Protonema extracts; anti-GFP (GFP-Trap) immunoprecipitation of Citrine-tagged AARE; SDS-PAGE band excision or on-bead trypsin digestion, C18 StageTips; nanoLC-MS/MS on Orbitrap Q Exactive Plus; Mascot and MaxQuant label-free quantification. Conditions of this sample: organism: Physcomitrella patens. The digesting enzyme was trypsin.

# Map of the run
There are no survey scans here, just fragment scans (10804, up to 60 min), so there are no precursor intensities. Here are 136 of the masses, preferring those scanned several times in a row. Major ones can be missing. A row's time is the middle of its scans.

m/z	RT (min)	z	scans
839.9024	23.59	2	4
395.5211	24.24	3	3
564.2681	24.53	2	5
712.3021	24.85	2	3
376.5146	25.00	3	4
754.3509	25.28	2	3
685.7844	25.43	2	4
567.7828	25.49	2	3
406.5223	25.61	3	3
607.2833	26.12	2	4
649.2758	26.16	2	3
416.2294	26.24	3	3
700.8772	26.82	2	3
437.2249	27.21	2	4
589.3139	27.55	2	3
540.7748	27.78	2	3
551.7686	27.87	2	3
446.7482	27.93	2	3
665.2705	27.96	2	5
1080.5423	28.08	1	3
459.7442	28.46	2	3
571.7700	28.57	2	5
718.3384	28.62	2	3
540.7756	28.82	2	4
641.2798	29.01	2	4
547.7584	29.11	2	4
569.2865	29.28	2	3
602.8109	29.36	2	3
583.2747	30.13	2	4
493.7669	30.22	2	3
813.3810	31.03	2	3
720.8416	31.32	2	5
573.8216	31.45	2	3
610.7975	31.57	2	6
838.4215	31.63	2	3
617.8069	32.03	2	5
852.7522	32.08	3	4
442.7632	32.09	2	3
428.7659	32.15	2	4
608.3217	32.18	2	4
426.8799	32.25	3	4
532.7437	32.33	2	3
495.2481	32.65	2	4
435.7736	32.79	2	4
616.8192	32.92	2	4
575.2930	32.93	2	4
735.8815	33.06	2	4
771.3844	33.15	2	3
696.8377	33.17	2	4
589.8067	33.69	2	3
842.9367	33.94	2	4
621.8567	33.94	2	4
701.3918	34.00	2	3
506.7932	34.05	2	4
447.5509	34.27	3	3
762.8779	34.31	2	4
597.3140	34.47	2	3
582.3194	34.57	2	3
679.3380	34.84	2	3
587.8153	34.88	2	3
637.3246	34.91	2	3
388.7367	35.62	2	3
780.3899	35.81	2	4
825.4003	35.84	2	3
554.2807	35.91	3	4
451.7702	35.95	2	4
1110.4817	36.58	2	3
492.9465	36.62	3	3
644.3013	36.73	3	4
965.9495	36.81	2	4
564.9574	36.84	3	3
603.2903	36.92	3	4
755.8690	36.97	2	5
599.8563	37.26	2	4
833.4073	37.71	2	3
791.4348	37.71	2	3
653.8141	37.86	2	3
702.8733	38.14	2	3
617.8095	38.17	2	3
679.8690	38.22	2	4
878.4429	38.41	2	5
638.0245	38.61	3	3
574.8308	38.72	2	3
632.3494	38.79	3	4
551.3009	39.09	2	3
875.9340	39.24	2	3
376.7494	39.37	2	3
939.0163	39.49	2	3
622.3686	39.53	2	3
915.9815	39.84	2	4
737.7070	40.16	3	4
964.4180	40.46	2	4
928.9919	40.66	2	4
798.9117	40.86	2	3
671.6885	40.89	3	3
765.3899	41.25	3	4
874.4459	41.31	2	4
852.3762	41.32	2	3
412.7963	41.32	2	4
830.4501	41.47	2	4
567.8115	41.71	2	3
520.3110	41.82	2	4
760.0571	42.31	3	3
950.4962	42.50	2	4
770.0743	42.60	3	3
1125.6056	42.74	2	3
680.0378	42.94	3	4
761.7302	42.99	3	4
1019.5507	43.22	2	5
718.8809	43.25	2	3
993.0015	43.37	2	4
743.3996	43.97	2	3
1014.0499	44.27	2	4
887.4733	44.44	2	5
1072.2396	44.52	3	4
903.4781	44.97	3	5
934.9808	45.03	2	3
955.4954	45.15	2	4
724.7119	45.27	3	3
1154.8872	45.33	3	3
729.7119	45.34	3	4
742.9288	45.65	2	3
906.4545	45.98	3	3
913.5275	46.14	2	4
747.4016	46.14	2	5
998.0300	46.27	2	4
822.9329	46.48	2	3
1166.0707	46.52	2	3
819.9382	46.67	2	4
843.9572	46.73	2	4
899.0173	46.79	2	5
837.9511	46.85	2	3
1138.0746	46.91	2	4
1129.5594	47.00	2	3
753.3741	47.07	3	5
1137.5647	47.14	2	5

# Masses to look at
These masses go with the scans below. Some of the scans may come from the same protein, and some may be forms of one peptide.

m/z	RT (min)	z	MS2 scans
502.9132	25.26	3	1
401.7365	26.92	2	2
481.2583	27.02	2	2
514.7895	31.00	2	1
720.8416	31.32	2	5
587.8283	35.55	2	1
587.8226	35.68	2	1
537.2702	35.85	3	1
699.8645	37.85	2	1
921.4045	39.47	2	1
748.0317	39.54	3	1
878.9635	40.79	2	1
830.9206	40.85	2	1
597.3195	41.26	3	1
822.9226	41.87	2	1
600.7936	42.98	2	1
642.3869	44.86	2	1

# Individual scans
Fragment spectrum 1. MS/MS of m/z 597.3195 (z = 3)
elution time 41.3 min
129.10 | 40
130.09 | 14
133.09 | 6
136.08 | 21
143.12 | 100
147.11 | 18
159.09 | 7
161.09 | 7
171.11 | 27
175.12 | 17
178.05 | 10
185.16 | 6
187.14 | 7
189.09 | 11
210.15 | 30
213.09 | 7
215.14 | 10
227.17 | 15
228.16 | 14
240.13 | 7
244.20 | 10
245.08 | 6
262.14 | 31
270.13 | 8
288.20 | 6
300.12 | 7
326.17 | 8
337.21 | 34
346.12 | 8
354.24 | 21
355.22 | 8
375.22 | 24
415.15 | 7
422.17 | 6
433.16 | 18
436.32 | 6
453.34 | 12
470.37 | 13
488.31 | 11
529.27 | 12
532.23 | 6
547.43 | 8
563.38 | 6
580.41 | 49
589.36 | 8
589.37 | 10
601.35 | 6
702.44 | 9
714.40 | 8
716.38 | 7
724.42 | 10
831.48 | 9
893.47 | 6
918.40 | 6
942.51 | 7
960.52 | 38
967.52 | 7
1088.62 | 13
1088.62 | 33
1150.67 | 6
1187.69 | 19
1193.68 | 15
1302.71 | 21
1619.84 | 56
Fragment assignments: y1 (147.11); y2 (262.14); y3 (375.22); y4 (488.31); y5 (589.36); y6 (702.44); y7 (831.48); y8 (960.52); y9 (1088.62); y10 (1187.69); y11 (1302.71); y12 2+ (716.38); y14 (1619.84); b2 (171.11); y1-H2O (129.10); y1-NH3 (130.09); y8-H2O (942.51); b3-H2O (240.13); a2 (143.12); int. ST-CO (161.09); int. LT-CO (187.14); int. ST (189.09); int. LT (215.14); int. LL (227.17); int. ED (245.08); int. TED (346.12); int. STED (433.16)
Assignment: AVSTEDVKEELTLLDK (firm)

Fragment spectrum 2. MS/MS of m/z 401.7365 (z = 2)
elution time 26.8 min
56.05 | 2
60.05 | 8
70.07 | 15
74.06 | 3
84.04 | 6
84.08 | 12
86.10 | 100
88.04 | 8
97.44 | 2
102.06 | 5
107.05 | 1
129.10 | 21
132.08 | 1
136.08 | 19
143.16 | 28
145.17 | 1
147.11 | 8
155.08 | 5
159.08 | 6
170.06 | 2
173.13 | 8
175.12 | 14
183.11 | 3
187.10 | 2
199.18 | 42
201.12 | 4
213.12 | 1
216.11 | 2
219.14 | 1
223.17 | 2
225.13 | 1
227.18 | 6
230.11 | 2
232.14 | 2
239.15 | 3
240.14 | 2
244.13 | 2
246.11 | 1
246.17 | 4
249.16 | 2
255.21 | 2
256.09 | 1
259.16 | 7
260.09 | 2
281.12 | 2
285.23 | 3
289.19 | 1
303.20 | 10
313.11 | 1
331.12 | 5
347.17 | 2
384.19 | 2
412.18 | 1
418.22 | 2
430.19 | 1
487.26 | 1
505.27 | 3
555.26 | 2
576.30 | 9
Fragment assignments: y1 (147.11); y3 (303.20); y5 (505.27); y6 (576.30); b2 (227.18); y1-H2O (129.10); y5-H2O 2+ (244.13); a2 (199.18); int. SDG (260.09); int. ASDG (331.12); K-NH3 immonium (84.08); L/I immonium (86.10); D immonium (88.04)
Assignment: LIASDGVK (good)

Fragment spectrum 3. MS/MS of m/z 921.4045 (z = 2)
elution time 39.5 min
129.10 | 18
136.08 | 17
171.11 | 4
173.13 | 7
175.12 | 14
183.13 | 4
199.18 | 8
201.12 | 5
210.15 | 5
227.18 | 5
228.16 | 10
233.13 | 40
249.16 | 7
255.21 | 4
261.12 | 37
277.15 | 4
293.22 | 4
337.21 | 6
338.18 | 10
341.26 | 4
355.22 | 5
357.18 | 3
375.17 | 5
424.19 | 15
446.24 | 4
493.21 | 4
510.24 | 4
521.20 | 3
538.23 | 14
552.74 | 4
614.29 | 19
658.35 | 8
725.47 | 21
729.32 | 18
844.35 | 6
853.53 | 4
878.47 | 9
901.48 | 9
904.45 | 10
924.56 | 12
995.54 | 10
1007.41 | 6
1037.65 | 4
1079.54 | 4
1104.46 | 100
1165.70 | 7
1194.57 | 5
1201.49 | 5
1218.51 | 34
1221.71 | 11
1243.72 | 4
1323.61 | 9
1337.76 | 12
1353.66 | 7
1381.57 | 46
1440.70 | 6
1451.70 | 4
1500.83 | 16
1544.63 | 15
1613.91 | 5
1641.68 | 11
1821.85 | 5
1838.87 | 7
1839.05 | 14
Fragment assignments: y1 (175.12); y2 (338.18); y4 (614.29); y5 (729.32); y6 (844.35); y7 (1007.41); y8 (1104.46); y8 2+ (552.74); y9 (1218.51); y10 (1381.57); y11 (1544.63); y12 (1641.68); b2 (201.12); y9-NH3 (1201.49); a2 (173.13); int. PY-CO (233.13); int. PY (261.12); int. YNP (375.17); int. PYY (424.19); int. PYYN (538.23); Y immonium (136.08)
Assignment: VTPYYNPYDDFEYR (firm)

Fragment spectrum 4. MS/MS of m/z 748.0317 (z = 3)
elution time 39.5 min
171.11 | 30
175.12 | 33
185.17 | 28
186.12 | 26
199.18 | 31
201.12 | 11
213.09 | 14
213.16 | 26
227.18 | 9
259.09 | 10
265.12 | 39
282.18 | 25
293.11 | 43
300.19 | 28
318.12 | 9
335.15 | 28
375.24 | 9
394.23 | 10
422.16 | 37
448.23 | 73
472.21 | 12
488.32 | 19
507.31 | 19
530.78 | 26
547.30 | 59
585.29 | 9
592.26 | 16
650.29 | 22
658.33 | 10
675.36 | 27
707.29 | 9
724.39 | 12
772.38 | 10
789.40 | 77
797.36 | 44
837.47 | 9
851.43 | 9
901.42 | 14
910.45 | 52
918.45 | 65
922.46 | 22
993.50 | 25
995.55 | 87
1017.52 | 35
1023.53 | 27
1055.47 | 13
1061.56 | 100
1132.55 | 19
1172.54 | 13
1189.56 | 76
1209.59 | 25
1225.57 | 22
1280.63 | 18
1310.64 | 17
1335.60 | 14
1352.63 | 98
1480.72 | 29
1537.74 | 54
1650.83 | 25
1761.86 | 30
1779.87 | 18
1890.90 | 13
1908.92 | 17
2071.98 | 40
Fragment assignments: y1 (175.12); y2 (335.15); y3 (448.23); y4 (547.30); y5 (675.36); y6 (789.40); y7 (918.45); y8 (1017.52); y9 (1132.55); y10 (1189.56); y11 (1352.63); y12 (1480.72); y13 (1537.74); y14 (1650.83); y15 (1779.87); y16 (1908.92); y17 (2071.98); b2 (171.11); b5 (592.26); b11 (1225.57); y2-NH3 (318.12); y5-NH3 (658.33); y6-NH3 (772.38); y7-NH3 (901.42); y10-NH3 (1172.54); y11-NH3 (1335.60); y15-H2O (1761.86); int. VL-CO (185.17); int. GK (186.12); int. VL (213.16); int. EE (259.09); int. YE-CO (265.12); int. YE (293.11); int. YEE (422.16)
Assignment: AVYEELGKYGDVENQVLC(+57.02)R (firm)
Probable second peptide in the scan: SPTGEIIFGGETMR, 2+, precursor 747.87. Ions: b5 (472.21); b6 (585.29); y6 (650.29); y7 (797.36); y8 (910.45); y9 (1023.53); y11 (1209.59); y12 (1310.64)

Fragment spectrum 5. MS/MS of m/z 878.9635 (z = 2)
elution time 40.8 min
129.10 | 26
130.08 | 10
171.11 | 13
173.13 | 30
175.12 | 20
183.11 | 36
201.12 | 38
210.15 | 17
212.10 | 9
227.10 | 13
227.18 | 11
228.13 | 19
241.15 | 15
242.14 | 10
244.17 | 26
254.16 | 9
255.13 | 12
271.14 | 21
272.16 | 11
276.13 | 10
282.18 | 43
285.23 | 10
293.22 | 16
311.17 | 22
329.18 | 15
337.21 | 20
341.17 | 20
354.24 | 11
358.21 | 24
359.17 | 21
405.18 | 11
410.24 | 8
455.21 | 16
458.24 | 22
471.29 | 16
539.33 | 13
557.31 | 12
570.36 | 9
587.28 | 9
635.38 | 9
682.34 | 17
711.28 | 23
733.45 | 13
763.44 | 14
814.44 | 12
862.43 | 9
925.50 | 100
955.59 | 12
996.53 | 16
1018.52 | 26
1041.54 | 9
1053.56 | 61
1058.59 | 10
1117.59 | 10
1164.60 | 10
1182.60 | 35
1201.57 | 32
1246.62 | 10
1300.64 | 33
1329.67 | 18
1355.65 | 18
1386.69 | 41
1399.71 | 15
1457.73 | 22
Fragment assignments: y2 (244.17); y3 (358.21); y4 (471.29); y5 (570.36); y8 (925.50); y9 (996.53); y10 (1053.56); y11 (1182.60); y12 (1329.67); y13 (1386.69); y14 (1457.73); b2 (201.12); b14 (1399.71); y1-H2O (129.10); y1-NH3 (130.08); y11-H2O (1164.60); b2-H2O (183.11); b3-H2O (282.18); b5-H2O (410.24); b6-H2O (557.31); a2 (173.13); int. VA (171.11); int. PE (227.10); int. LN (228.13); int. TVA (272.16); int. AGF (276.13); int. TVAG (329.18); int. AGFE (405.18); int. PEEV (455.21); int. PEEVLN (682.34)
Assignment: VTVAGFEGAPEEVLNPK (firm)
Probable second peptide in the scan: NPFVVC(+57.02)GATYTPIYR, 2+, precursor 879.44. Ions: y1 (175.12); b2 (212.10); b3 (359.17); b4 (458.24); y9 (1041.54); y10 (1201.57); y11 (1300.64)

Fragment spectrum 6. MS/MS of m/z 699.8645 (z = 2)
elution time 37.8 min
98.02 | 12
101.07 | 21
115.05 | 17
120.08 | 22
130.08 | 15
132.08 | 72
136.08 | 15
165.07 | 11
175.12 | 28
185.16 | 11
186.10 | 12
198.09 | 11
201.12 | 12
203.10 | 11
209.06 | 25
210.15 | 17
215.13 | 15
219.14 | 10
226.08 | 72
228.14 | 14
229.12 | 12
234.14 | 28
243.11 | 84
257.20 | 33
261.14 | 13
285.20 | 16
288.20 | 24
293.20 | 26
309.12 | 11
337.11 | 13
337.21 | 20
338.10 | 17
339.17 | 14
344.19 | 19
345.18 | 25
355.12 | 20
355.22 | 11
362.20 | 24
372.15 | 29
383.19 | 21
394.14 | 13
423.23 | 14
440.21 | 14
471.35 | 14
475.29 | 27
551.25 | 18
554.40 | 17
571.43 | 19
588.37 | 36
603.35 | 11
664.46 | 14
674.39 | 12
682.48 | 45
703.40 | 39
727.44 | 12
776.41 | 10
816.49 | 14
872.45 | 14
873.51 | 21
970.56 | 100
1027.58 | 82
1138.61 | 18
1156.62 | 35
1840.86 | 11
Fragment assignments: y2 (234.14); y3 (362.20); y4 (475.29); y5 (588.37); y6 (703.40); y7 (816.49); y8 (873.51); y9 (970.56); y10 (1027.58); y11 (1156.62); b2 (243.11); b3 (372.15); y3-H2O (344.19); y3-NH3 (345.18); y11-H2O (1138.61); b2-NH3 (226.08); b3-NH3 (355.12); int. LD-CO (201.12); int. LD (229.12); int. PGLD (383.19); Q immonium (101.07)
Assignment: NQEGPGLDLLQSK (firm)

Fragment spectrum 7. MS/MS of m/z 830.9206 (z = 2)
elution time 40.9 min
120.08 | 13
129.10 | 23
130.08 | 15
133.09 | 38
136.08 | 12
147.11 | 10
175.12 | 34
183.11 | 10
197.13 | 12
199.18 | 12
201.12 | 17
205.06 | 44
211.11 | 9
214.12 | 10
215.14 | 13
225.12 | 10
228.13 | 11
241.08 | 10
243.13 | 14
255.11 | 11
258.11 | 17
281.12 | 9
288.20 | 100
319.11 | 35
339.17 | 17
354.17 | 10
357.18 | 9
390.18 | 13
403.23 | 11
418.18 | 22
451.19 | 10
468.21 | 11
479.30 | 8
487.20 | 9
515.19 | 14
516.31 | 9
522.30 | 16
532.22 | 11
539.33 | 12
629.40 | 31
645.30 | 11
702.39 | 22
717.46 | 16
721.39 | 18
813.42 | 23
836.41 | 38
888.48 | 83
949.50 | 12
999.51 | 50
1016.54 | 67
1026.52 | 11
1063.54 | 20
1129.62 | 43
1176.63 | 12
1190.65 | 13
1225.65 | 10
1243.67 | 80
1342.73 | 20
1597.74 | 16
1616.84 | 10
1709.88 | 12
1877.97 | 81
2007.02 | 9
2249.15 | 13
Fragment assignments: y1 (175.12); y2 (288.20); y3 (403.23); y4 (516.31); y5 (629.40); y8 (888.48); y9 (1016.54); y10 (1129.62); y11 (1243.67); y12 (1342.73); b2 (205.06); b3 (319.11); b4 (418.18); b5 (532.22); b6 (645.30); y9-NH3 (999.51); y11-H2O (1225.65); b3-CH4SO (255.11); b5-NH3 (515.19); a4 (390.18); int. NV (214.12); int. NI (228.13)
Assignment: M(+15.99)GNVNIQGSDLLDLR (firm)

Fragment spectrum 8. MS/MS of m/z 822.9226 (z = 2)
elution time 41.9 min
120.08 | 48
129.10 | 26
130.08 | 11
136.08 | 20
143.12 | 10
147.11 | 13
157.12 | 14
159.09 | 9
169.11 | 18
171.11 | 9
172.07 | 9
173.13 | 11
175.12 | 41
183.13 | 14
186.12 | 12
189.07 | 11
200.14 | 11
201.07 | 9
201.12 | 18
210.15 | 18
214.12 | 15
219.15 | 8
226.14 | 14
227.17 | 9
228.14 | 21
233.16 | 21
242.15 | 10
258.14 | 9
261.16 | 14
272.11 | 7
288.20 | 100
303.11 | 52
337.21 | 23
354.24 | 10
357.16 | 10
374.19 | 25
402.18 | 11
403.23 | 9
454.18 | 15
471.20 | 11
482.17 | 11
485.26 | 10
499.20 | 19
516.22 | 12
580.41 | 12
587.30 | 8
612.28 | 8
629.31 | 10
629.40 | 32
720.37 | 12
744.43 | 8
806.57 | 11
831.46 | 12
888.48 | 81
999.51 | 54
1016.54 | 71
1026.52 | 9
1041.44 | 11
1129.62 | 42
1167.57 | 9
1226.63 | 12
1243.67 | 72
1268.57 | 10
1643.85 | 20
Relative to scan 7, the neutral mass is about 16.00 Da lighter. The peaks in common include scan 7's y1, y2, y3, y5, y8, y9, y10 and y11. Shifted by that mass: scan 7's b2 to 189.07, b3 to 303.11, b4 to 402.18, b5 to 516.22, b6 to 629.31.
Fragment assignments: y1 (175.12); y2 (288.20); y3 (403.23); y5 (629.40); y6 (744.43); y7 (831.46); y8 (888.48); y9 (1016.54); y10 (1129.62); y11 (1243.67); b2 (189.07); b3 (303.11); b4 (402.18); b5 (516.22); b6 (629.31); y9-NH3 (999.51); y11-NH3 (1226.63); b5-NH3 (499.20); b6-NH3 (612.28); a4 (374.19); int. GN (172.07); int. NV-CO (186.12); int. NI-CO (200.14); int. NV (214.12); int. LL (227.17); int. NI (228.14)
Assignment: MGNVNIQGSDLLDLR (firm)

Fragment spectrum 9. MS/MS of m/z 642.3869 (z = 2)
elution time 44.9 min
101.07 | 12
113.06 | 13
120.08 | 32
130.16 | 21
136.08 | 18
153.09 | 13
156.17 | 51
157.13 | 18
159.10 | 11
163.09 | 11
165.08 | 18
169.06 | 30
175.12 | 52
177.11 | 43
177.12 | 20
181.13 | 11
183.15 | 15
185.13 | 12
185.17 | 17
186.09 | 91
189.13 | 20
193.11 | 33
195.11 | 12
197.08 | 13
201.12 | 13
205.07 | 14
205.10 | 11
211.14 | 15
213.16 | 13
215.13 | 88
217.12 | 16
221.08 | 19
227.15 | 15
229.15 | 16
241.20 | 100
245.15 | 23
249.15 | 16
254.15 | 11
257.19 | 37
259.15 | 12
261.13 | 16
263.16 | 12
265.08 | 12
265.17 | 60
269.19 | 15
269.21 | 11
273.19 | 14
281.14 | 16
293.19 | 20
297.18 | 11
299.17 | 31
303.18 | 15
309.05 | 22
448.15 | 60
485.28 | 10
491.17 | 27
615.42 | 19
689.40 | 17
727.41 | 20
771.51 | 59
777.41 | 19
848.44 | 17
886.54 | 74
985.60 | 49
Fragment assignments: y1 (175.12); y5 (615.42); y7 (771.51); y8 (886.54); y9 (985.60); b2 (186.09); b3 (299.17); b2-NH3 (169.06)
Assignment: GQLVDGVLTLLR (firm)

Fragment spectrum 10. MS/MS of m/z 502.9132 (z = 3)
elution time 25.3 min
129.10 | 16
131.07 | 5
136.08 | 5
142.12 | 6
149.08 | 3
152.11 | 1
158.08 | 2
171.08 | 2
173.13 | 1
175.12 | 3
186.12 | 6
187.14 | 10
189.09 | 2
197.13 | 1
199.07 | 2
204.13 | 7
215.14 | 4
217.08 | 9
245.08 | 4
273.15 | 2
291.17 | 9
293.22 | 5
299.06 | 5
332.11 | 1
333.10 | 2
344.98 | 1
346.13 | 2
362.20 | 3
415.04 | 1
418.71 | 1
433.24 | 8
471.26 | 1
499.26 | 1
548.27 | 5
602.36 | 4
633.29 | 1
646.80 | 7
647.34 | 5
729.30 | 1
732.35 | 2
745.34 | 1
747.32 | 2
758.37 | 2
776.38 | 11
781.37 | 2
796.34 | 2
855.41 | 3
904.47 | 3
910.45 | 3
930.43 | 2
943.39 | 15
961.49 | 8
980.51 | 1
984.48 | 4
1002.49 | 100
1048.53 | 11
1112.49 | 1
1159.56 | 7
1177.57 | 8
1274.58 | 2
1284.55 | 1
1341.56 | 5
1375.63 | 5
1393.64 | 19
Fragment assignments: y2 (204.13); y3 (291.17); y4 (362.20); y5 (433.24); y6 (548.27); y7 (647.34); y8 (776.38); y9 (904.47); y10 (961.49); y11 (1048.53); y12 (1177.57); y13 2+ (646.80); y14 (1393.64); b2 (215.14); y1-H2O (129.10); y2-H2O (186.12); y3-H2O (273.15); y8-H2O (758.37); y12-H2O (1159.56); y13-H2O (1274.58); y14-H2O (1375.63); b2-H2O (197.13); a2 (187.14); int. TDE (346.13)
Assignment: ITDESGKEVDAASGK (firm)

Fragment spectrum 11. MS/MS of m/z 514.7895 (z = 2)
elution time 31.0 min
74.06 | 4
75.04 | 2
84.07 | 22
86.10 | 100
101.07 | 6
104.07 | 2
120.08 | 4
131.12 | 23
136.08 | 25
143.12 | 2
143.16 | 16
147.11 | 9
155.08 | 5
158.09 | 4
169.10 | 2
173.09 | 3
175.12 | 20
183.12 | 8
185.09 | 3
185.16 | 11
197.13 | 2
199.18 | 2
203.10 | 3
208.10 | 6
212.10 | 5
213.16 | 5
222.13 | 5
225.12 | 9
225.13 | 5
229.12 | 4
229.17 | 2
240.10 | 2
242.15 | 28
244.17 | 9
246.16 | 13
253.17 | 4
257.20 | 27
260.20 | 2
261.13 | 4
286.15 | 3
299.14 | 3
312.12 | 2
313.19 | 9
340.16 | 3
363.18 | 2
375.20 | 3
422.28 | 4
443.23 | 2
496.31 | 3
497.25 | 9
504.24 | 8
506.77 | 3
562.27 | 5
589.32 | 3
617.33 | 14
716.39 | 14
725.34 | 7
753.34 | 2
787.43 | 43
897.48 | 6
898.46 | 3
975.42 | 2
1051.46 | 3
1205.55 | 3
Fragment assignments: y1 (175.12); y2 (246.16); y3 (375.20); y4 (504.24); y5 (617.33); y6 (716.39); y7 (787.43); b2 (242.15); b3 (313.19); y1-NH3 (158.09); y8-H2O (897.48); y8-NH3 (898.46); b2-NH3 (225.12); int. VI-CO (185.16); int. VI (213.16); L/I immonium (86.10); Q immonium (101.07)
Assignment: LQAVIEEAR (firm)

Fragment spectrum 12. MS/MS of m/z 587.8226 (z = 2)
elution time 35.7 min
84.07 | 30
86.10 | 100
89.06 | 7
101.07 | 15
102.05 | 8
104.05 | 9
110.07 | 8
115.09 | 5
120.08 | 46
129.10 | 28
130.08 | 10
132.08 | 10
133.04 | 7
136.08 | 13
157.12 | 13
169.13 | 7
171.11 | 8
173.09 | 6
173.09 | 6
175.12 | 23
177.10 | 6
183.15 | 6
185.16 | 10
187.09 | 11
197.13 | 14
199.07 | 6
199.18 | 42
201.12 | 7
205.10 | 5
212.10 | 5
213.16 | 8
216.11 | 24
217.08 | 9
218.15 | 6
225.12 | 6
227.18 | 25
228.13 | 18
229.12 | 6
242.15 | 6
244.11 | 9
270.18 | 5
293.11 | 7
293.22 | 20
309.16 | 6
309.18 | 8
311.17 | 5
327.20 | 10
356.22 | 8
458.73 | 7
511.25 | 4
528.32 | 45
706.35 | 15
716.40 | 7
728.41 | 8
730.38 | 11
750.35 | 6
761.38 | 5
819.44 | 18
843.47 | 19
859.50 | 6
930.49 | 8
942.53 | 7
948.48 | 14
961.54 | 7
Fragment assignments: y2 (218.15); y7 (706.35); y8 (819.44); y9 (948.48); b2 (227.18); b3 (356.22); y1-H2O (129.10); y2-NH3 (201.12); a2 (199.18); int. GGP (212.10); int. LGG (228.13); L/I immonium (86.10); E immonium (102.05); Y immonium (136.08)
Assignment: ILELGGPNYAK (good)

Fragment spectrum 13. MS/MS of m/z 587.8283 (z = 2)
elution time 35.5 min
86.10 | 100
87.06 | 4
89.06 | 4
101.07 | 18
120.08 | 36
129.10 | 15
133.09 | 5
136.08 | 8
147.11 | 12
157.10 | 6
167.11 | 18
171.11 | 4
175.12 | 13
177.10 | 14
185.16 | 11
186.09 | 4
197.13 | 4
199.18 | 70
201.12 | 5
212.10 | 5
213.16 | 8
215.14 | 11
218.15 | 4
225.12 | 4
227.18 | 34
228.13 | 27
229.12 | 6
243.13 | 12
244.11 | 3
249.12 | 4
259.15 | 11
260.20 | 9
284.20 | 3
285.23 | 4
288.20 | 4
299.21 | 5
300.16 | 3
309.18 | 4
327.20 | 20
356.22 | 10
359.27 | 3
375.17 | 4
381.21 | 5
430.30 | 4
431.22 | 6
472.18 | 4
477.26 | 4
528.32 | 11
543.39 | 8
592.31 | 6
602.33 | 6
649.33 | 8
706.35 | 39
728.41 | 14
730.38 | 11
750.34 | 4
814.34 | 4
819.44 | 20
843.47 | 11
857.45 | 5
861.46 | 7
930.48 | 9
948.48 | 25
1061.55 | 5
The same precursor as scan 12 and at about the same time. Shared peaks include scan 12's b2, b3, y2, y7, y8 and y9.
Fragment assignments: y1 (147.11); y2 (218.15); y3 (381.21); y5 (592.31); y6 (649.33); y7 (706.35); y8 (819.44); y9 (948.48); b2 (227.18); b3 (356.22); y1-H2O (129.10); y2-NH3 (201.12); a2 (199.18); int. LG (171.11); int. PN (212.10); int. LE-CO (215.14); int. LE-H2O (225.12); int. LGG (228.13); int. LE (243.13); int. ELG (300.16); int. PNY (375.17); L/I immonium (86.10); N immonium (87.06); Y immonium (136.08)
Assignment: ILELGGPNYAK (firm)

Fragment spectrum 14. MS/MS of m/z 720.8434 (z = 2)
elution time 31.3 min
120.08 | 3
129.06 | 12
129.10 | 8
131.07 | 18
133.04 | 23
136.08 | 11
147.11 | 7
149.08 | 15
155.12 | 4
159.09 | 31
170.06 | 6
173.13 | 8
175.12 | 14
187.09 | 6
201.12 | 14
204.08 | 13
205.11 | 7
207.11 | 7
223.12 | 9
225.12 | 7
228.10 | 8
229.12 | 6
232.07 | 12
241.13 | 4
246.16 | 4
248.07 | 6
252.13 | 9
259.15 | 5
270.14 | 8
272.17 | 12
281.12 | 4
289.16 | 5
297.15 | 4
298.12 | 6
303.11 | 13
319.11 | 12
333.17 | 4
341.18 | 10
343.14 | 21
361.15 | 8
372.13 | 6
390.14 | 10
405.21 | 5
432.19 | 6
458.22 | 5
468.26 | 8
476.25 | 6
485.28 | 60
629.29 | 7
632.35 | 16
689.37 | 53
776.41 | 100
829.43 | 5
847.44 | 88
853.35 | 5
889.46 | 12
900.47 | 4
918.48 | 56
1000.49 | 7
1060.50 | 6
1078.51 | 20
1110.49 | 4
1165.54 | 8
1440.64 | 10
Fragment assignments: nothing assigned
Assignment: unassigned

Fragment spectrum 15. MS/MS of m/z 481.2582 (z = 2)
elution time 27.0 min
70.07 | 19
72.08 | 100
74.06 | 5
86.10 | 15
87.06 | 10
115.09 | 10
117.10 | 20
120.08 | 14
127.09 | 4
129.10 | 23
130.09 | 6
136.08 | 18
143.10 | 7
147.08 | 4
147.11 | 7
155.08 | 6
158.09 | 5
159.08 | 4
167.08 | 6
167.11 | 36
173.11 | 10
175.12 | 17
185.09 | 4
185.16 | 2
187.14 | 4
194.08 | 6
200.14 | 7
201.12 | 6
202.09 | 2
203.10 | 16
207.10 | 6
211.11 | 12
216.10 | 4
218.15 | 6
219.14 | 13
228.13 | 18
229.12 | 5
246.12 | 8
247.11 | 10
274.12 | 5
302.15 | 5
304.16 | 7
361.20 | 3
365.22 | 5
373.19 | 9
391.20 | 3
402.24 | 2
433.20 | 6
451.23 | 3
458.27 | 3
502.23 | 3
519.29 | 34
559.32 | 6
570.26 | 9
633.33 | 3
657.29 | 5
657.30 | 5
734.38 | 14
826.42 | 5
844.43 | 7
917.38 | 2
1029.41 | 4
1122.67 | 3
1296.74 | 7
Fragment assignments: y1 (147.11); y2 (218.15); y3 (365.22); y5 (519.29); y6 (633.33); y7 (734.38); b2 (228.13); y1-H2O (129.10); y1-NH3 (130.09); y2-NH3 (201.12); y8-H2O (844.43); b2-NH3 (211.11); a2 (200.14); int. PG-CO (127.09); int. PG (155.08); int. TN (216.10); int. PGF (302.15); int. PGFA (373.19); P immonium (70.07); V immonium (72.08); T immonium (74.06); N immonium (87.06); F immonium (120.08)
Assignment: VQTNPGFAK (firm)

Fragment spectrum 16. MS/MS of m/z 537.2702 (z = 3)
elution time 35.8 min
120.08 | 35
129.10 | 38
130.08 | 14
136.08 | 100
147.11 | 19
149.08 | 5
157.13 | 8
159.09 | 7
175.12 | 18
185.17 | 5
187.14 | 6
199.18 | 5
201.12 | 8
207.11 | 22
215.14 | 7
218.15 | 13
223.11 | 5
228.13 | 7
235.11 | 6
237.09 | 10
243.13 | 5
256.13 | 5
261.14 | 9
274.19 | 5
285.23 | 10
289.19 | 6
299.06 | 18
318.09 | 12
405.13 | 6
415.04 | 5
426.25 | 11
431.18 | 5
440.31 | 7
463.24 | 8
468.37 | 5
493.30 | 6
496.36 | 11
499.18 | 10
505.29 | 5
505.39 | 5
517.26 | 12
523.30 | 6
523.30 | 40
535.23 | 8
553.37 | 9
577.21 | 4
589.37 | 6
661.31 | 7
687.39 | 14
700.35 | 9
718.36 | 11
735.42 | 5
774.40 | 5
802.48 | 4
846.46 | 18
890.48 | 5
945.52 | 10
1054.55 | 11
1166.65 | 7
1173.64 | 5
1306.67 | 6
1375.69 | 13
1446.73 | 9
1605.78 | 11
Fragment assignments: y1 (147.11); y2 (218.15); y6 (718.36); y7 (846.46); y8 (945.52); y10 (1173.64); y12 (1375.69); y13 (1446.73); b2 (235.11); y1-H2O (129.10); y1-NH3 (130.08); y2-NH3 (201.12); y6-H2O (700.35); a2 (207.11); int. SDD (318.09); int. SDDL (431.18); Y immonium (136.08)
Assignment: YASDDLVKEELEAK (firm)

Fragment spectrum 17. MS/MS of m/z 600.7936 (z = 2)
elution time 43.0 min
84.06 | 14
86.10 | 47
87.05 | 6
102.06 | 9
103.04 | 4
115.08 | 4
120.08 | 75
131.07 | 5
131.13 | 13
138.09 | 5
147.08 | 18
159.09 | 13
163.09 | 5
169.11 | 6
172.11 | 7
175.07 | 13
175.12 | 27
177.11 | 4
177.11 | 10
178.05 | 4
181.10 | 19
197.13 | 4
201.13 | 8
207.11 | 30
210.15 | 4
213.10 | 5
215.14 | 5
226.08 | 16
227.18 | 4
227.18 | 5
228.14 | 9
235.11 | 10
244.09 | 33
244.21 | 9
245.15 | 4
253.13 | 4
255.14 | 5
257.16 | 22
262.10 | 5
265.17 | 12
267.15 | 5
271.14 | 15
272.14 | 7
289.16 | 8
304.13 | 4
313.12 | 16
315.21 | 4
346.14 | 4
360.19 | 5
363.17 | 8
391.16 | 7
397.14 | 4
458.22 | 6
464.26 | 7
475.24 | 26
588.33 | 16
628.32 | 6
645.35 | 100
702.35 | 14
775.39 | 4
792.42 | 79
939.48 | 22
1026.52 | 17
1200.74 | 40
Fragment assignments: y1 (175.12); y2 (289.16); y3 (475.24); y4 (588.33); y5 (645.35); y6 (792.42); y7 (939.48); y8 (1026.52); b2 (175.07); b3 (262.10); y2-NH3 (272.14); y3-NH3 (458.22); y5-NH3 (628.32); y6-NH3 (775.39); b3-H2O (244.09); b4-H2O (391.16); a2 (147.08); int. SF-CO (207.11); int. SF (235.11); L/I immonium (86.10); F immonium (120.08); W immonium (159.09)
Assignment: SSSFFGLWNR (firm)

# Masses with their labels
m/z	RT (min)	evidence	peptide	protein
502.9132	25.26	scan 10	ITDESGKEVDAASGK	Uncharacterized protein (A9T3A6)
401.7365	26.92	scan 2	LIASDGVK	Uncharacterized protein (A9SAR7)
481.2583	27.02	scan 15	VQTNPGFAK	Uncharacterized protein (A9SAR7)
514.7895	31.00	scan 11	LQAVIEEAR	Signal recognition particle subunit SRP68 (A0A7I4F5L7)
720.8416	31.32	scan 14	unassigned	-
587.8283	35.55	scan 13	ILELGGPNYAK	Uncharacterized protein (A9T3A6)
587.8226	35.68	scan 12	ILELGGPNYAK	Uncharacterized protein (A9T3A6)
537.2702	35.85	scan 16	YASDDLVKEELEAK	Uncharacterized protein (A9T3A6)
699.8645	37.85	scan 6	NQEGPGLDLLQSK	Signal recognition particle subunit SRP68 (A0A7I4F5L7)
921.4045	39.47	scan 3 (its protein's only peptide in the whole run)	VTPYYNPYDDFEYR	HMA domain-containing protein (A0A2K1IEJ7) (rests on one peptide)
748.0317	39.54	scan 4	AVYEELGKYGDVENQVLC(+57.02)R	Signal recognition particle subunit SRP68 (A0A7I4F5L7)
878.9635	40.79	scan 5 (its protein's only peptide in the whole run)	VTVAGFEGAPEEVLNPK	tRNA-binding domain-containing protein (A9SCW0) (rests on one peptide)
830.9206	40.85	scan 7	M(+15.99)GNVNIQGSDLLDLR	Signal recognition particle subunit SRP68 (A0A7I4F5L7)
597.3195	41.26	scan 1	AVSTEDVKEELTLLDK	Signal recognition particle subunit SRP68 (A0A7I4F5L7)
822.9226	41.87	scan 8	MGNVNIQGSDLLDLR	Signal recognition particle subunit SRP68 (A0A7I4F5L7)
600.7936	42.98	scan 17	SSSFFGLWNR	Signal recognition particle subunit SRP68 (A0A7I4F5L7)
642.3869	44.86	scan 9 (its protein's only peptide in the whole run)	GQLVDGVLTLLR	Uncharacterized protein (A0A2K1JBD0) (rests on one peptide)

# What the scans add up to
- Scans 1, 4, 6, 7, 8, 11 and 17: 6 peptides of Signal recognition particle subunit SRP68 (LOC112292791, A0A7I4F5L7, Physcomitrium patens). These scans cover residues 208-226, 243-279, 355-370 and 618-627 of its 629 residues.
- Scans 2 and 15: 2 peptides of Uncharacterized protein (LOC112288675, A9SAR7, Physcomitrium patens). These scans cover residues 213-221 and 230-237 of its 379 residues.
- Scans 10, 12, 13 and 16: 3 peptides of Uncharacterized protein (LOC112290105, A9T3A6, Physcomitrium patens). These scans cover residues 92-102, 107-121 and 272-285 of its 292 residues.